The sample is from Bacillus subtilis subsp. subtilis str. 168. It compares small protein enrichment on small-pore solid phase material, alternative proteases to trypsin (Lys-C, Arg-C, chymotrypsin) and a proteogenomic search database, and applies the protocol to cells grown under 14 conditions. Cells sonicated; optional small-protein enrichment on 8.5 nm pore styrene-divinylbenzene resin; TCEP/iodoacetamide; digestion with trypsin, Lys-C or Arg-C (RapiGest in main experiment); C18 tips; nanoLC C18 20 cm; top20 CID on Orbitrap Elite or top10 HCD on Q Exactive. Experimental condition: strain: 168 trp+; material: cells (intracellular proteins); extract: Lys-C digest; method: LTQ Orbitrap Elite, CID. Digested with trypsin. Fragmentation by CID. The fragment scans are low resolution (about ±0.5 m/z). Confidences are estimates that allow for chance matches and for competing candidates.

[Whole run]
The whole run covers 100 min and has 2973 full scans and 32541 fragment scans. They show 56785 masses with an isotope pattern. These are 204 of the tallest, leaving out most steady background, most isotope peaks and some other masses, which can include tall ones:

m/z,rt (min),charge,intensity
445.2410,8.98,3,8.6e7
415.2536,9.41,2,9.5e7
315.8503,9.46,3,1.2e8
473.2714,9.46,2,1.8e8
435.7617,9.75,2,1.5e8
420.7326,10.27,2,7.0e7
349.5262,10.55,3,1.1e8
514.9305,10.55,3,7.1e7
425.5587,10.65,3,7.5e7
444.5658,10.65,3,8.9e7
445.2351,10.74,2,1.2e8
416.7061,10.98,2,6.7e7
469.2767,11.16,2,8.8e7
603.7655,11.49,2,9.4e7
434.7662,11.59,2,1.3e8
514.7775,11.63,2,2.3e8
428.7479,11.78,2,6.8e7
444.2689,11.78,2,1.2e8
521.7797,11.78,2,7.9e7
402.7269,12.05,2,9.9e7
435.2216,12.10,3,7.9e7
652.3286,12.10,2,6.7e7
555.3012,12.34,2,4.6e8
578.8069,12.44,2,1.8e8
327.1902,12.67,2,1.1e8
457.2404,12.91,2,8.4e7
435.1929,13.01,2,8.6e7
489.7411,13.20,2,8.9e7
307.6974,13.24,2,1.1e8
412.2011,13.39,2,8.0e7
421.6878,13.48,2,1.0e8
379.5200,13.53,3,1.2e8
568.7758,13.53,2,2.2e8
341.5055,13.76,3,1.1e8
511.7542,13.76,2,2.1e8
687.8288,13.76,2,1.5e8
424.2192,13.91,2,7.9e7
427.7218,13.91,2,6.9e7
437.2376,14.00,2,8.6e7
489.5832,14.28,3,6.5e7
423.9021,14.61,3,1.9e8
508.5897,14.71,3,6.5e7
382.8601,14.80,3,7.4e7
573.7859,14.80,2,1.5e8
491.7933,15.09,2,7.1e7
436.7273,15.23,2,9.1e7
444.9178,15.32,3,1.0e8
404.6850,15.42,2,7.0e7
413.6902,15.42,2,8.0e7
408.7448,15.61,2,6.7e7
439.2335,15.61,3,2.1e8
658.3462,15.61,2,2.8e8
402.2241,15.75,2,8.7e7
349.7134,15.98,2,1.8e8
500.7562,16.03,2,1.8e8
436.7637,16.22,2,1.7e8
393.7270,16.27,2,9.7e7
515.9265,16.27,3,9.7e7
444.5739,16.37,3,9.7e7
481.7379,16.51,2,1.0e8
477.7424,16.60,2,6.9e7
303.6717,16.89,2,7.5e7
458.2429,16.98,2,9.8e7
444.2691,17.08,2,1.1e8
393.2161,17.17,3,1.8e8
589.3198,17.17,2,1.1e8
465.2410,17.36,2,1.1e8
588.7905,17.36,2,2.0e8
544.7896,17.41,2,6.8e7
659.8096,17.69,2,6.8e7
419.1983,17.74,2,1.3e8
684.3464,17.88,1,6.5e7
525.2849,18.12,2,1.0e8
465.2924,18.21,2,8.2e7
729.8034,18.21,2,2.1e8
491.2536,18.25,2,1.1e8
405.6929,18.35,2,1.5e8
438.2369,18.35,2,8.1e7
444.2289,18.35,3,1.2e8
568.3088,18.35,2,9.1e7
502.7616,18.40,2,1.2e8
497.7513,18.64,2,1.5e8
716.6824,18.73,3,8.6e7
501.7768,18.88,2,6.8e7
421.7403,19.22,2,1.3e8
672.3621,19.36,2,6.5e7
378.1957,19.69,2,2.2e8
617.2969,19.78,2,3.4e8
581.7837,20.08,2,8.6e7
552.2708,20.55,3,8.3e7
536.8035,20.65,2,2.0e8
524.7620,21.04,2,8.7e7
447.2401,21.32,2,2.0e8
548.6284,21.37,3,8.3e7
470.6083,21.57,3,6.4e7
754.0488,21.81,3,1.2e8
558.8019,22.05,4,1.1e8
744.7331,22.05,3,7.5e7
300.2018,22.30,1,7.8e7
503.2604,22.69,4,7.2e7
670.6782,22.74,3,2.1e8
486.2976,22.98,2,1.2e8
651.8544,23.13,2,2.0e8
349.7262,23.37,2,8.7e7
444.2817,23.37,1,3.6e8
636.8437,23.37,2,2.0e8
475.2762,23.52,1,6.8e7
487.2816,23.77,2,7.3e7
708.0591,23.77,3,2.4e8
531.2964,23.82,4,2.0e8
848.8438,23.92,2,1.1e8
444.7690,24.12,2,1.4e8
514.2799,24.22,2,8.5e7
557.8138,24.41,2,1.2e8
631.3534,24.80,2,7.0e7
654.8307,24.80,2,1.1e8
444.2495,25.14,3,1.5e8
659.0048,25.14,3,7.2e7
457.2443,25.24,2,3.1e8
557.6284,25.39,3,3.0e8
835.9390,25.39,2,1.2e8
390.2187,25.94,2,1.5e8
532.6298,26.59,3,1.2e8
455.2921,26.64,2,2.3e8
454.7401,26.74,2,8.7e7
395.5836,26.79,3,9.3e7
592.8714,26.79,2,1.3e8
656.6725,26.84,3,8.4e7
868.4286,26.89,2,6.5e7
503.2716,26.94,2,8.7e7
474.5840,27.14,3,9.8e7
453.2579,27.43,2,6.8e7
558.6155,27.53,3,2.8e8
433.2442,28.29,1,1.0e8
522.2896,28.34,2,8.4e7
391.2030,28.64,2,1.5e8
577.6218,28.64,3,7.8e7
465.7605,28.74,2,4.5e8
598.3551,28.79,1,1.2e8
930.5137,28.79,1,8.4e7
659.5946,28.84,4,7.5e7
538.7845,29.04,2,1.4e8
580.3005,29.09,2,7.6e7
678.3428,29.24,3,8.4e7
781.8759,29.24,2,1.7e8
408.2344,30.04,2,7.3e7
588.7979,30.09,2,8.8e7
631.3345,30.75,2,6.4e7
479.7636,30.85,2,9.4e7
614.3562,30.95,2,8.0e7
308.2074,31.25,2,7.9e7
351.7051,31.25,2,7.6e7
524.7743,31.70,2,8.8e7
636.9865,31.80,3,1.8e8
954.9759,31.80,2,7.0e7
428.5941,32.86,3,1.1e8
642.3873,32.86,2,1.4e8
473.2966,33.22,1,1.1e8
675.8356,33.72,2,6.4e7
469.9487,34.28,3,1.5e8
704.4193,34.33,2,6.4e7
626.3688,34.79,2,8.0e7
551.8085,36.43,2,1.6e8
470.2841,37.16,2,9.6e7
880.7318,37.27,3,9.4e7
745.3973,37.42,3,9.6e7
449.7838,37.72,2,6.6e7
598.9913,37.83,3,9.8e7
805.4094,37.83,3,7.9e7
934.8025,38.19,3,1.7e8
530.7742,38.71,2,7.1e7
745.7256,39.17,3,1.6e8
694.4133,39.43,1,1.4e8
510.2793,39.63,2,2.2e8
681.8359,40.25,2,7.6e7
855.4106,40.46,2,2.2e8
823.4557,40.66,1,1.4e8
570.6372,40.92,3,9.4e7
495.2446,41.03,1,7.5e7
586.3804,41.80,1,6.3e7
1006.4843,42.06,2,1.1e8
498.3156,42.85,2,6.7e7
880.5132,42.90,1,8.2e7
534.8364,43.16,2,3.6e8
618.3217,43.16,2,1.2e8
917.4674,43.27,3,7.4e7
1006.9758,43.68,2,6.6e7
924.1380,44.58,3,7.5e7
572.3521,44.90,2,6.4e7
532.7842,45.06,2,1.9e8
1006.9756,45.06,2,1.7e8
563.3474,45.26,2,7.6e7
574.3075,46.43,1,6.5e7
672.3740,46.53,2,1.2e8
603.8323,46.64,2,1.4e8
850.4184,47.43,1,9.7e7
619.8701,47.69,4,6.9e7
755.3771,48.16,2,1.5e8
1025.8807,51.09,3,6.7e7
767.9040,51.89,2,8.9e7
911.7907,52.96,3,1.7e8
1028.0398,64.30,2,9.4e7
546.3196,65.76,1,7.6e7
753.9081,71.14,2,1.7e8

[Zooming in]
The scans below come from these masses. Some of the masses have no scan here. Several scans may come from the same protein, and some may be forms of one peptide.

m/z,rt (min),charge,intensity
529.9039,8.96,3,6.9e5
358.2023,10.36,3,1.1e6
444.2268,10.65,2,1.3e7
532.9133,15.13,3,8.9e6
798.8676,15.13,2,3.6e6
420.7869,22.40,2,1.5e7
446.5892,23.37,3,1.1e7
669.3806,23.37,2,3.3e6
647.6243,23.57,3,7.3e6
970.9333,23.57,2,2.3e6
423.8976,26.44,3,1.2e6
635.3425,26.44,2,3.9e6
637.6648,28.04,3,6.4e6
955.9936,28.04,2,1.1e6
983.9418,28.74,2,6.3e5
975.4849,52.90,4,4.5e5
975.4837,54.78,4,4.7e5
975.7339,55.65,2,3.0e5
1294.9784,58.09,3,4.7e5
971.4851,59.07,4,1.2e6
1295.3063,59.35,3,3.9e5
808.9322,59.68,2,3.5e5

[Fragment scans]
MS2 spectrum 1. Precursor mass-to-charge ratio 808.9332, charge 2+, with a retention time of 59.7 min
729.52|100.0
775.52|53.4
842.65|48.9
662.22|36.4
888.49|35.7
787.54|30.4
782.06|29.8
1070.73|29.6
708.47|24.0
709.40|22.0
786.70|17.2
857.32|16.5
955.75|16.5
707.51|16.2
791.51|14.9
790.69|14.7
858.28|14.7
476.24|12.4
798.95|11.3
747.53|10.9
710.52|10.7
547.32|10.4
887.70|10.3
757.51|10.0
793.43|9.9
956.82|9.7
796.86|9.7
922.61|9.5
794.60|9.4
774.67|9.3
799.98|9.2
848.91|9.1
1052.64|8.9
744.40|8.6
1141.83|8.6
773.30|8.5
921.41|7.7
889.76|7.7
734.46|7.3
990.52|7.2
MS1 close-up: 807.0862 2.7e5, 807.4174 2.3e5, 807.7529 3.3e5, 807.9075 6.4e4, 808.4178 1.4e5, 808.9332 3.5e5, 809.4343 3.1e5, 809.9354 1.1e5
Ranking:
1. (+26)-YGDGGADLLPLTGLTK - 0.40
Labelled peaks: y7 at 729.52 | b8 at 775.52 | y8 at 842.65 | b7 at 662.22 | b9 at 888.49 | y10 at 1070.73 | y9 at 955.75 | b5 at 476.24 | b6 at 547.32 | y9 13C at 956.82 | y11 at 1141.83

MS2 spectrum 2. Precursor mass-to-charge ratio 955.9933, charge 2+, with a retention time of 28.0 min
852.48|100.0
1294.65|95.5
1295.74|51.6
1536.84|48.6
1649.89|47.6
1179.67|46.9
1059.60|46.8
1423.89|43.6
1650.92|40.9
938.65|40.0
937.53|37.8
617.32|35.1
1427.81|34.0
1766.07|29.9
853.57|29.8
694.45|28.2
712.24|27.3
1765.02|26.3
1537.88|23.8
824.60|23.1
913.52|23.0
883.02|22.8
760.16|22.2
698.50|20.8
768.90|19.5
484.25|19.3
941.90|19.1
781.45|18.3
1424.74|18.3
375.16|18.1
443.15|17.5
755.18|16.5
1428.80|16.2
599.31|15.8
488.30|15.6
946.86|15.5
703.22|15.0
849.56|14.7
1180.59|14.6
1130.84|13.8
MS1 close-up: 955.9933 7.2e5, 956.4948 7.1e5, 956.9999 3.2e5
Ranking:
1. VNNRPLSAPTEDELIDK - 0.99
Labelled peaks: b8 at 852.48 | b12 at 1294.65 | b12 13C at 1295.74 | b14 at 1536.84 | b15 at 1649.89 | b11 at 1179.67 | y9 at 1059.60 | b13 at 1423.89 | b15 13C at 1650.92 | y5 at 617.32 | y13 at 1427.81 | b16 13C at 1766.07 | b8 13C at 853.57 | b6 at 694.45 | b16 at 1765.02 | b14 13C at 1537.88 | b16++ at 883.02 | b14++ at 768.90 | b4 at 484.25 | b7 at 781.45 | b13 13C at 1424.74 | y3 at 375.16 | y13 13C at 1428.80 | y5-H2O at 599.31 | y4 at 488.30 | parent-H2O++ at 946.86 | y15++ at 849.56 | b11 13C at 1180.59

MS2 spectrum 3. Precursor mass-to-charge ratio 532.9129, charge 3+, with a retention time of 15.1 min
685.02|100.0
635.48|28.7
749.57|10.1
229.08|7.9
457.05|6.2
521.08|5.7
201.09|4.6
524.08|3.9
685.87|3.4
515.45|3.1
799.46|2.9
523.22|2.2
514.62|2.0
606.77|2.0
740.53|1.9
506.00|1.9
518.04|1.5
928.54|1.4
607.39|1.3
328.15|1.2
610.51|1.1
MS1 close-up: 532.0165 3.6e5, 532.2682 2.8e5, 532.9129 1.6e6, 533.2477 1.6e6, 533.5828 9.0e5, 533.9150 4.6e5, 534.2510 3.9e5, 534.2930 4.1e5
Ranking:
1. VEVGC(cam)QSYC(cam)GPGRK - 0.90
Labelled peaks: y12++ at 685.02 | y11++ at 635.48 | y13++ at 749.57 | b2 at 229.08 | a2 at 201.09 | b3 at 328.15

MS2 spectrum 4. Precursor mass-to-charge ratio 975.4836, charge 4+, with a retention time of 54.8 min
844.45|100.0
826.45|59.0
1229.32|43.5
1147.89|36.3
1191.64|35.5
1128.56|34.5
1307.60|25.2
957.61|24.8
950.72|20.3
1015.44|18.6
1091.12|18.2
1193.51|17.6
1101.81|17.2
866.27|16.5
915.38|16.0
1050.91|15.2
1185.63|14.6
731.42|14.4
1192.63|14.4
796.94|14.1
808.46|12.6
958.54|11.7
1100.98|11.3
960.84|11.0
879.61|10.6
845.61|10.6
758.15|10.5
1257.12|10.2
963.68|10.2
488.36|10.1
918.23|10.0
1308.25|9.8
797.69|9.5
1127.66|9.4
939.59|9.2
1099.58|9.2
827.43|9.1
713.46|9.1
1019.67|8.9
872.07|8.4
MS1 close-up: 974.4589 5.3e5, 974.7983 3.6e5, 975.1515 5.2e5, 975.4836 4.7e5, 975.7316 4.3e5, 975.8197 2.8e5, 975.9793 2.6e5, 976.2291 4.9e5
Ranking:
1. SQLMGIITRLQSLQETAEAANEPM(ox)QRYFEVN(deam)GEK - 0.60
2. SQLMGIITRLQSLQETAEAANEPM(ox)Q(deam)RYFEVNGEK - 0.10
The doubt is over which residue is modified.
Labelled peaks, assuming the first: b8 at 844.45 | b8-H2O at 826.45 | y21++ at 1229.32 | b21++ or y29+++ at 1128.56 | y16++ at 950.72 | y17++ at 1015.44 | b22++ at 1193.51 | y18++ at 1050.91 | y19++ at 1100.98 | y14++ at 879.61 | b8 13C at 845.61

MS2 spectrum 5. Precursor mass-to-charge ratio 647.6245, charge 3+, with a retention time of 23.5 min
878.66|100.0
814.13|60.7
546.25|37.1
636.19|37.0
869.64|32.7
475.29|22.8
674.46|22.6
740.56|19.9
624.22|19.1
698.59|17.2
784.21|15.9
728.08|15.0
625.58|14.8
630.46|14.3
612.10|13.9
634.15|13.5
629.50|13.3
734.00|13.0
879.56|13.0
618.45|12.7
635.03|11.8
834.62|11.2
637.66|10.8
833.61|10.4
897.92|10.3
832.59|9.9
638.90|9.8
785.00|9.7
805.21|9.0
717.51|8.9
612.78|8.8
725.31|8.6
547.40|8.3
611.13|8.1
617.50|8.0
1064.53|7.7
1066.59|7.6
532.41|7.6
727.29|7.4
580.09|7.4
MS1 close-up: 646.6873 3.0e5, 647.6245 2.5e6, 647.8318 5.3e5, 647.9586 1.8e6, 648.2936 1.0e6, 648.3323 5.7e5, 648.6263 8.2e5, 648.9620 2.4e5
Ranking:
1. ANEFRVC(cam)DDC(cam)QATNIK - 0.99
Labelled peaks: y14++ at 878.66 | y13++ at 814.13 | y5 at 546.25 | y14-H2O++ at 869.64 | y4 or y8++ at 475.29 | y6 at 674.46 | y12++ at 740.56 | y15+++ at 624.22 | b11++ at 698.59 | b12++ at 734.00 | b5 at 618.45 | y7 at 834.62 | b15++ at 897.92 | b14-H2O++ at 832.59 | b6 at 717.51 | y10++ at 612.78 | y5 13C at 547.40 | y9 at 1064.53 | y14-H2O+++ at 580.09

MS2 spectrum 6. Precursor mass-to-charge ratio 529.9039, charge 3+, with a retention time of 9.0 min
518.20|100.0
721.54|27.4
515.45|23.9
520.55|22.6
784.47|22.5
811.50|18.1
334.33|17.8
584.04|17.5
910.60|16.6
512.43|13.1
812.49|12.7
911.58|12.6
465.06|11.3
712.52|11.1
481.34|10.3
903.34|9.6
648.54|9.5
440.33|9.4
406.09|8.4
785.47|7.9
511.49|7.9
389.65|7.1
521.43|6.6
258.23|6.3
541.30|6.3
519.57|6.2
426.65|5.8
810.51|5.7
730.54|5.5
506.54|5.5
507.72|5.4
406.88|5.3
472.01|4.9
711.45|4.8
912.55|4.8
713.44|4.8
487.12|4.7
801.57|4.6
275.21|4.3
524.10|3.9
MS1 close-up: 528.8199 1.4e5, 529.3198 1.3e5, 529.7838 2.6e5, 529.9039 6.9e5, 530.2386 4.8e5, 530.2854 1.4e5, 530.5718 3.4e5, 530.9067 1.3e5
Ranking:
1. EYEHSC(cam)DNLHRK - 0.99
Labelled peaks: b8++ at 518.20 | b11++ at 721.54 | y8++ at 515.45 | y5++ at 334.33 | y9++ at 584.04 | b11-H2O++ at 712.52 | b7-H2O at 903.34 | y10++ at 648.54 | y3 at 440.33 | b4-H2O at 541.30 | y7++ at 472.01 | b2-H2O at 275.21 | parent-H2O+++ at 524.10

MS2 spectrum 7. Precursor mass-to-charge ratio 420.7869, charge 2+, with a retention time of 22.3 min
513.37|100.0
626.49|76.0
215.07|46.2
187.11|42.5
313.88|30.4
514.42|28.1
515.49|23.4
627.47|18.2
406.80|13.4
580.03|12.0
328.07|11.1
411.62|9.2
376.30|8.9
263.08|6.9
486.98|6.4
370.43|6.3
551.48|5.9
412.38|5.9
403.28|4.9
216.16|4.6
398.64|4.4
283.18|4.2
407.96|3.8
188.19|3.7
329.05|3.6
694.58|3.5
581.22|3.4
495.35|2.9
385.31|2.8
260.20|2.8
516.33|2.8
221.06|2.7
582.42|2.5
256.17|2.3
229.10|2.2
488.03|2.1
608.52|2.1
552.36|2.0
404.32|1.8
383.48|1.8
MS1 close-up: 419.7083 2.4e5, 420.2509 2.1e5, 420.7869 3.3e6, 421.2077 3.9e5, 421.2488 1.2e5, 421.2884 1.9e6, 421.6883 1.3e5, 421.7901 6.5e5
Ranking:
1. TLLPRLK - 0.80
Labelled peaks: y4 at 513.37 | y5 at 626.49 | b2 at 215.07 | a2 at 187.11 | y5++ at 313.88 | y4 13C at 514.42 | y5 13C at 627.47 | b3 at 328.07 | parent-H2O++ at 411.62 | b6 at 694.58 | y4-H2O at 495.35 | y2 at 260.20

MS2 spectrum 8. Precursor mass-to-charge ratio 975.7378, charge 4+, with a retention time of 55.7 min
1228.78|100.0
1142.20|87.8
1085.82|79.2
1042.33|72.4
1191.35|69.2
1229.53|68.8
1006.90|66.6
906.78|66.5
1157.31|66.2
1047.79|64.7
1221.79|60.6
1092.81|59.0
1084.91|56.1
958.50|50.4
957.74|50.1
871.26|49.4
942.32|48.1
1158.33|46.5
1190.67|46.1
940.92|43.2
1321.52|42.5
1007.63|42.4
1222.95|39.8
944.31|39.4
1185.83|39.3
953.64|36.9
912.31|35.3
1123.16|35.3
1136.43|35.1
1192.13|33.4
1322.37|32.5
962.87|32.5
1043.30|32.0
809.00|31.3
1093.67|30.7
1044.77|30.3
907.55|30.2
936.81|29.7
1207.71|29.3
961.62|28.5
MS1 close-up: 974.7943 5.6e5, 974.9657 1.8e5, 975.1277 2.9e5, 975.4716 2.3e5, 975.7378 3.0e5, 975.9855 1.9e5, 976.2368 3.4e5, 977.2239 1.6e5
Ranking:
1. SQLM(ox)GIITRLQSLQETAEAANEPMQRYFEVN(deam)GEK selected as M+1 - 0.65
2. SQLM(ox)GIITRLQSLQETAEAAN(deam)EPMQRYFEVNGEK selected as M+1 - 0.10
Labelled peaks, assuming the first: y18++ at 1042.33 | y17++ at 1006.90 | y21++ at 1221.79 | y23++ at 1321.52 | b17++ at 944.31

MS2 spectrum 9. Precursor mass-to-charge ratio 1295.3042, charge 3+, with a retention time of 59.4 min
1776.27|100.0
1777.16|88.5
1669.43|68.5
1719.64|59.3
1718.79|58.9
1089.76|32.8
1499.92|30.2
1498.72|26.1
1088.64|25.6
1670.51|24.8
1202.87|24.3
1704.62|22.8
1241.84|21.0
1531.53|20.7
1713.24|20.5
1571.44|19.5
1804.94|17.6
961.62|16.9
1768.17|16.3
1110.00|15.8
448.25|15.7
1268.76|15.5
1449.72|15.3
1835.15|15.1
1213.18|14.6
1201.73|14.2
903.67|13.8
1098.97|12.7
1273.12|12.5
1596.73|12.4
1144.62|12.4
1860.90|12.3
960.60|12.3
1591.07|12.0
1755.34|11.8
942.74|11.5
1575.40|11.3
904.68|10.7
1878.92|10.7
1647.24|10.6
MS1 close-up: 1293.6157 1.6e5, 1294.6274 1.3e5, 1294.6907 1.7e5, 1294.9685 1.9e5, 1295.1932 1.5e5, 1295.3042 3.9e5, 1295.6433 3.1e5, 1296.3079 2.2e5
Ranking:
1. SQLMGIITRLQSLQETAEAAN(deam)EPMQRYFEVN(deam)GEK - 0.30
2. SQLMGIITRLQSLQ(deam)ETAEAANEPMQRYFEVN(deam)GEK - 0.25
3. SQLMGIITRLQSLQETAEAANEPMQ(deam)RYFEVN(deam)GEK - 0.15
4. SQLMGIITRLQ(deam)SLQETAEAANEPMQRYFEVN(deam)GEK - 0.10
The doubt is over which residue is modified.
Labelled peaks, assuming the first: b31++ at 1776.27 | b29++ at 1669.43 | b30++ at 1718.79 | y12 13C at 1499.92 | y12 at 1498.72 | b11 at 1241.84 | b27++ at 1531.53 | y30++ at 1713.24 | y27++ at 1571.44 | b32++ at 1804.94 | y4 at 448.25 | b26++ at 1449.72 | y32++ at 1835.15 | y21-H2O++ at 1213.18

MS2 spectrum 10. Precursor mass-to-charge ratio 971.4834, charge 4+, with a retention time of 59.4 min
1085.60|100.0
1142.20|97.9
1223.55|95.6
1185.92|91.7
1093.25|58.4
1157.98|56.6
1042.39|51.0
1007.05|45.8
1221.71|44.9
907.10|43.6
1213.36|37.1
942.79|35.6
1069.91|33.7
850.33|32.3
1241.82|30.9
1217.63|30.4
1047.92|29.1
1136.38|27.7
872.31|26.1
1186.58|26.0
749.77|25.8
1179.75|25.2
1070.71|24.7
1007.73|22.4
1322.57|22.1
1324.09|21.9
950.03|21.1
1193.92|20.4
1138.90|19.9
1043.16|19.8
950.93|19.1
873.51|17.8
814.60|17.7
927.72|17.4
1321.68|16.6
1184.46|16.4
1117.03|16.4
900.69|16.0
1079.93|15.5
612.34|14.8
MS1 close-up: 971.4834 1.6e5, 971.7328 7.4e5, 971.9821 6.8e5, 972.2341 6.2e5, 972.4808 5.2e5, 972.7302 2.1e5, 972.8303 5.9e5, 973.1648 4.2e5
Ranking:
1. SQLMGIITRLQSLQETAEAANEPMQRYFEVN(deam)GEK - 0.70
2. SQLMGIITRLQSLQETAEAANEPMQ(deam)RYFEVNGEK - 0.10
The doubt is over which residue is modified.
Labelled peaks, assuming the first: y30+++ or y9 at 1142.20 | y31+++ at 1185.92 | y19++ at 1093.25 | y20++ at 1157.98 | y18++ at 1042.39 | y17++ at 1007.05 | y21++ at 1221.71 | y15++ at 907.10 | b28+++ at 1069.91 | b15++ at 850.33 | b23++ or b11 at 1241.82 | y12++ at 749.77 | y13++ at 814.60 | y23++ at 1321.68 | b16++ at 900.69 | b6-H2O at 612.34

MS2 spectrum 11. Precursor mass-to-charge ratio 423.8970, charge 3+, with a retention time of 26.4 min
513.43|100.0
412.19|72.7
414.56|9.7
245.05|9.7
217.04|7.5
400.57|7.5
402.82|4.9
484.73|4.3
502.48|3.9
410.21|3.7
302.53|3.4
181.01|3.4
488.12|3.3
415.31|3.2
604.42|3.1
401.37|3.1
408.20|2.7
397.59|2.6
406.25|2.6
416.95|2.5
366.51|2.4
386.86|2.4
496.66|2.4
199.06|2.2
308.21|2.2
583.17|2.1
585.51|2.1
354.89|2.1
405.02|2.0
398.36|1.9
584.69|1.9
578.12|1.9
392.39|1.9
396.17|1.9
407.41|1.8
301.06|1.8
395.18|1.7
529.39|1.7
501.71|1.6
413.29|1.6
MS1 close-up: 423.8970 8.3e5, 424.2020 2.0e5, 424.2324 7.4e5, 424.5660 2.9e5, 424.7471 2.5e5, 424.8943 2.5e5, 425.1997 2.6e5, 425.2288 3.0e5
Ranking:
1. DEGEGLRVIGPK - 0.95
Labelled peaks: y5 at 513.43 | y4 at 414.56 | b2 at 245.05 | b5 at 488.12

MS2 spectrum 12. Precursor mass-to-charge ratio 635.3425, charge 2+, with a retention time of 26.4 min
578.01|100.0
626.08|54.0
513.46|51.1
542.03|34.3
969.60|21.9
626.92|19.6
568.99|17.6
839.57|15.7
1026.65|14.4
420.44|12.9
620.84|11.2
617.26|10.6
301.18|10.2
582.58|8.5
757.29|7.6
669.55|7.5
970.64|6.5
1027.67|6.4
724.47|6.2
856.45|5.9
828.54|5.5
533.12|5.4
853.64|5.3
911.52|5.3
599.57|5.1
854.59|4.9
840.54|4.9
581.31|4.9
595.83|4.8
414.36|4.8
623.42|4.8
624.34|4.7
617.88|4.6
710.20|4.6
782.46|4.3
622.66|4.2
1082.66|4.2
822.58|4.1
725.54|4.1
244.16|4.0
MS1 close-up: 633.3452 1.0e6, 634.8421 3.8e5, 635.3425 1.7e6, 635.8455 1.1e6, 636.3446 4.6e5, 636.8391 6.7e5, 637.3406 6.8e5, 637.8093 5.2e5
Ranking:
1. DEGEGLRVIGPK - 0.99
Labelled peaks: y11++ at 578.01 | parent-H2O++ at 626.08 | y5 at 513.46 | b9 at 969.60 | y11-H2O++ at 568.99 | y8 at 839.57 | b10 at 1026.65 | y8++ at 420.44 | y3 at 301.18 | b7 at 757.29 | y6 at 669.55 | b9 13C at 970.64 | b10 13C at 1027.67 | b8 at 856.45 | a8 at 828.54 | y8 13C at 840.54 | y4 at 414.36 | y7 at 782.46 | y8-NH3 at 822.58 | y2 at 244.16

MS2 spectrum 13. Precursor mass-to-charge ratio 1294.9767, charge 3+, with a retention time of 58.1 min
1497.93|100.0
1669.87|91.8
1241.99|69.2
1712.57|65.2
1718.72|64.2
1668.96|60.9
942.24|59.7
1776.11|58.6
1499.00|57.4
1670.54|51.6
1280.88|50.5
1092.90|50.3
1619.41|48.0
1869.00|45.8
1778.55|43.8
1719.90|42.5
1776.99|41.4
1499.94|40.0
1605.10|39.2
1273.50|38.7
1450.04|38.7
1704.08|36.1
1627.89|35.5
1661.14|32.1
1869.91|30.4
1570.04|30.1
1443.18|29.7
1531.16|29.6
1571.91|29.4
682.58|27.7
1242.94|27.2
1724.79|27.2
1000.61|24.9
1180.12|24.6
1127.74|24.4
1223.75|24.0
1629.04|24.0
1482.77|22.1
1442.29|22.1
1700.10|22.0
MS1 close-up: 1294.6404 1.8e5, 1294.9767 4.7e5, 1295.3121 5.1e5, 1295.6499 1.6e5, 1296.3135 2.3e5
Ranking:
1. SQLMGIITRLQSLQETAEAANEPMQRYFEVN(deam)GEK - 0.30
2. SQLMGIITRLQSLQETAEAANEPMQ(deam)RYFEVNGEK - 0.15
3. SQ(deam)LMGIITRLQSLQETAEAANEPMQRYFEVNGEK - 0.15
4. SQLMGIITRLQ(deam)SLQETAEAANEPMQRYFEVNGEK - 0.10
The doubt is over which residue is modified.
Labelled peaks, assuming the first: b11 or b23++ at 1241.99 | y30++ at 1712.57 | b30++ at 1718.72 | b29++ at 1668.96 | b31++ at 1776.11 | b33++ at 1869.00 | y13 at 1627.89 | b14 at 1570.04 | b27++ at 1531.16 | y14-NH3 at 1724.79 | b9 or b18++ at 1000.61 | y32+++ or b11-H2O at 1223.75 | y13 13C at 1629.04 | y25++ or b13 at 1442.29

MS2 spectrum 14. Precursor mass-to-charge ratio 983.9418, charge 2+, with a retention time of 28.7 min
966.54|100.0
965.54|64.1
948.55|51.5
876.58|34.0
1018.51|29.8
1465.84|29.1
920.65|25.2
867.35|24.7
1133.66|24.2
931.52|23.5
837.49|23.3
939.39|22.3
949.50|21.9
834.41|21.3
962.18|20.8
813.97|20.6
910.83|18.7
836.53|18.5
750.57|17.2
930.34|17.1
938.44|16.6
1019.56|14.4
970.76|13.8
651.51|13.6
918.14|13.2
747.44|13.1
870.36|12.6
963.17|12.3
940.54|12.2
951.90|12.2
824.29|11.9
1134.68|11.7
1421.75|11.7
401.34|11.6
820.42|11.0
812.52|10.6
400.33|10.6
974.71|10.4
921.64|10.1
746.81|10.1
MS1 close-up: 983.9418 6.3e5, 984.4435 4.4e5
Ranking:
1. (+26)-ANEFRVC(cam)DDC(cam)QATNIK - 0.30
Labelled peaks: b8 at 1018.51 | b9 at 1133.66 | y8-H2O at 931.52 | y7 at 834.41 | y13++ at 813.97 | b8 13C at 1019.56 | b9 13C at 1134.68 | b11 at 1421.75 | b12++ at 746.81

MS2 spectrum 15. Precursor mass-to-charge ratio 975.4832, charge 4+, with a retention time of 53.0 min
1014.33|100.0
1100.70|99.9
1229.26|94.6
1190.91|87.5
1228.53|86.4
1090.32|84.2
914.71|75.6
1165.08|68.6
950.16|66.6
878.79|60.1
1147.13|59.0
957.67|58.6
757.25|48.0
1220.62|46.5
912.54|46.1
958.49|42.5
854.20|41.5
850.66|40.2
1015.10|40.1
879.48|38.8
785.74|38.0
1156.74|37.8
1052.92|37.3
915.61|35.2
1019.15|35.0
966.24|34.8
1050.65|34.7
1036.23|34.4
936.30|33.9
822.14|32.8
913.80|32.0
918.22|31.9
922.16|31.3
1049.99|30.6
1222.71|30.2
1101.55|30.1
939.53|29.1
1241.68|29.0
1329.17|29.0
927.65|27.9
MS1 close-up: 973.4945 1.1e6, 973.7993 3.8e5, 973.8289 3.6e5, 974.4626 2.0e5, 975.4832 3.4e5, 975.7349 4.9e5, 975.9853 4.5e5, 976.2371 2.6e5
Ranking:
1. SQLMGIITRLQSLQETAEAANEPM(ox)QRYFEVNGEK selected as M+1 - 0.90
Labelled peaks: y17++ at 1014.33 | y19++ at 1100.70 | y21++ at 1229.26 | y20++ at 1165.08 | b19++ at 1036.23 | b17++ at 936.30 | y18++ at 1049.99 | b11 or b23++ at 1241.68 | y23++ at 1329.17

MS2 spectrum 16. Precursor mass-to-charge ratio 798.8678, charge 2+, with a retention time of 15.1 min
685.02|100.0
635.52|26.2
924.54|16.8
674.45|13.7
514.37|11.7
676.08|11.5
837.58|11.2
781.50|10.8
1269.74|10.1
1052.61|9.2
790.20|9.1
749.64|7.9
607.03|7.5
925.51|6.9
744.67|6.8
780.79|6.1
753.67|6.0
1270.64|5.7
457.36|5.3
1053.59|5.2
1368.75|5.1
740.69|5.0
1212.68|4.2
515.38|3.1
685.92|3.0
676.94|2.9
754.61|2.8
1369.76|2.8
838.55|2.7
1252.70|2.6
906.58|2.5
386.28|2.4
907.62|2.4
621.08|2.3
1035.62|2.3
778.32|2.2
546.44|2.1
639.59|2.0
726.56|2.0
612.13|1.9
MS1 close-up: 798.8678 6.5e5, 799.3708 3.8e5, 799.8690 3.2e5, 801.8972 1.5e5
The same neutral mass as scan 3, at another charge and at about the same time. Shared peaks include scan 3's y11++, y12++ and y13++.
Ranking:
1. VEVGC(cam)QSYC(cam)GPGRK - 0.99
Labelled peaks: y12++ at 685.02 | y11++ at 635.52 | y8 at 924.54 | y6 at 674.45 | y5 at 514.37 | y12-H2O++ at 676.08 | y7 at 837.58 | y11 at 1269.74 | y9 at 1052.61 | parent-H2O++ at 790.20 | y13++ at 749.64 | y10++ at 607.03 | y8 13C at 925.51 | y11 13C at 1270.64 | y4 at 457.36 | y9 13C at 1053.59 | y12 at 1368.75 | y10 at 1212.68 | y5 13C at 515.38 | y12 13C at 1369.76 | y7 13C at 838.55 | y11-NH3 at 1252.70 | y9-NH3 at 1035.62

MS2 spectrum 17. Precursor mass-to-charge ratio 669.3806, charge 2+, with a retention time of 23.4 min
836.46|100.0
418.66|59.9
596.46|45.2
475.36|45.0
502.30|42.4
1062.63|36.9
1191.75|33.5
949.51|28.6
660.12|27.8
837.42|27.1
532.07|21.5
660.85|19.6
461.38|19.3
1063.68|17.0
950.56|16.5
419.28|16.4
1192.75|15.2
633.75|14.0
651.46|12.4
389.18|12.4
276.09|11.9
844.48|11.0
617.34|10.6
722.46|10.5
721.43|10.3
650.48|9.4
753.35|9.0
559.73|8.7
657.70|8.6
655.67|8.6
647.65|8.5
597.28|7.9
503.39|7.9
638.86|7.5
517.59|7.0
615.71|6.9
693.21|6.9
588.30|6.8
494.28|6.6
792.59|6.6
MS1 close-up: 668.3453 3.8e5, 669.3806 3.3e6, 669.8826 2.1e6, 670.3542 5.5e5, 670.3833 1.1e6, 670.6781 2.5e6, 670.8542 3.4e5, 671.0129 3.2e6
Ranking:
1. RSLHNLDILEK - 0.99
Labelled peaks: b7 at 836.46 | b7++ at 418.66 | b10++ at 596.46 | b8++ at 475.36 | y4 at 502.30 | b9 at 1062.63 | b10 at 1191.75 | b8 at 949.51 | b7 13C at 837.42 | b9++ at 532.07 | b9 13C at 1063.68 | b8 13C at 950.56 | b10 13C at 1192.75 | y3 at 389.18 | y2 at 276.09 | y7 at 844.48 | y5 at 617.34 | b6 at 721.43 | y4 13C at 503.39 | b4 at 494.28

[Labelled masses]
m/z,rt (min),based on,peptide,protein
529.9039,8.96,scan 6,EYEHSC(cam)DNLHRK,ykaA
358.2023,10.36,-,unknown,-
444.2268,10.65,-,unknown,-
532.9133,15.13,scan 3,VEVGC(cam)QSYC(cam)GPGRK,ywzC
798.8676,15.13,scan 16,VEVGC(cam)QSYC(cam)GPGRK,ywzC
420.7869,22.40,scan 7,TLLPRLK (uncertain),"ywzC, if the peptide is right"
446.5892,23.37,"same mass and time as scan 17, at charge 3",RSLHNLDILEK,kapB
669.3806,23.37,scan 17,RSLHNLDILEK,kapB
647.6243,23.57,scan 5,ANEFRVC(cam)DDC(cam)QATNIK,ywzC
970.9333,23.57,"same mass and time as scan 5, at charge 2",ANEFRVC(cam)DDC(cam)QATNIK,ywzC
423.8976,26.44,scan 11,DEGEGLRVIGPK,murAA
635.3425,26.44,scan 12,DEGEGLRVIGPK,murAA
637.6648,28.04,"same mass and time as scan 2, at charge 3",VNNRPLSAPTEDELIDK,ywzC
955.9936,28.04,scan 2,VNNRPLSAPTEDELIDK,ywzC
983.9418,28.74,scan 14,(+26)-ANEFRVC(cam)DDC(cam)QATNIK (only a guess),"ywzC, if the peptide is right"
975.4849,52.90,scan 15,SQLMGIITRLQSLQETAEAANEPM(ox)QRYFEVNGEK selected as M+1,ykuJ
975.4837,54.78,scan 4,SQLMGIITRLQSLQETAEAANEPM(ox)QRYFEVN(deam)GEK (uncertain),"ykuJ, if the peptide is right"
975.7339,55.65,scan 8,SQLM(ox)GIITRLQSLQETAEAANEPMQRYFEVN(deam)GEK selected as M+1 (uncertain),"ykuJ, if the peptide is right"
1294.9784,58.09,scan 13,SQLMGIITRLQSLQETAEAANEPMQRYFEVN(deam)GEK (only a guess),"ykuJ, if the peptide is right"
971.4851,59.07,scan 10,SQLMGIITRLQSLQETAEAANEPMQRYFEVN(deam)GEK (site uncertain),ykuJ
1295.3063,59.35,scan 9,SQLMGIITRLQSLQETAEAAN(deam)EPMQRYFEVN(deam)GEK (only a guess),"ykuJ, if the peptide is right"
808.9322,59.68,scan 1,(+26)-YGDGGADLLPLTGLTK (only a guess),"nadE, if the peptide is right"

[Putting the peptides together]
- Scans 2, 3, 5 and 16: 3 peptides of UPF0741 protein YwzC (ywzC, O32280). These scans cover residues 2-17, 32-45 and 51-67 of its 74 residues. Scans 7 and 14 may belong here too.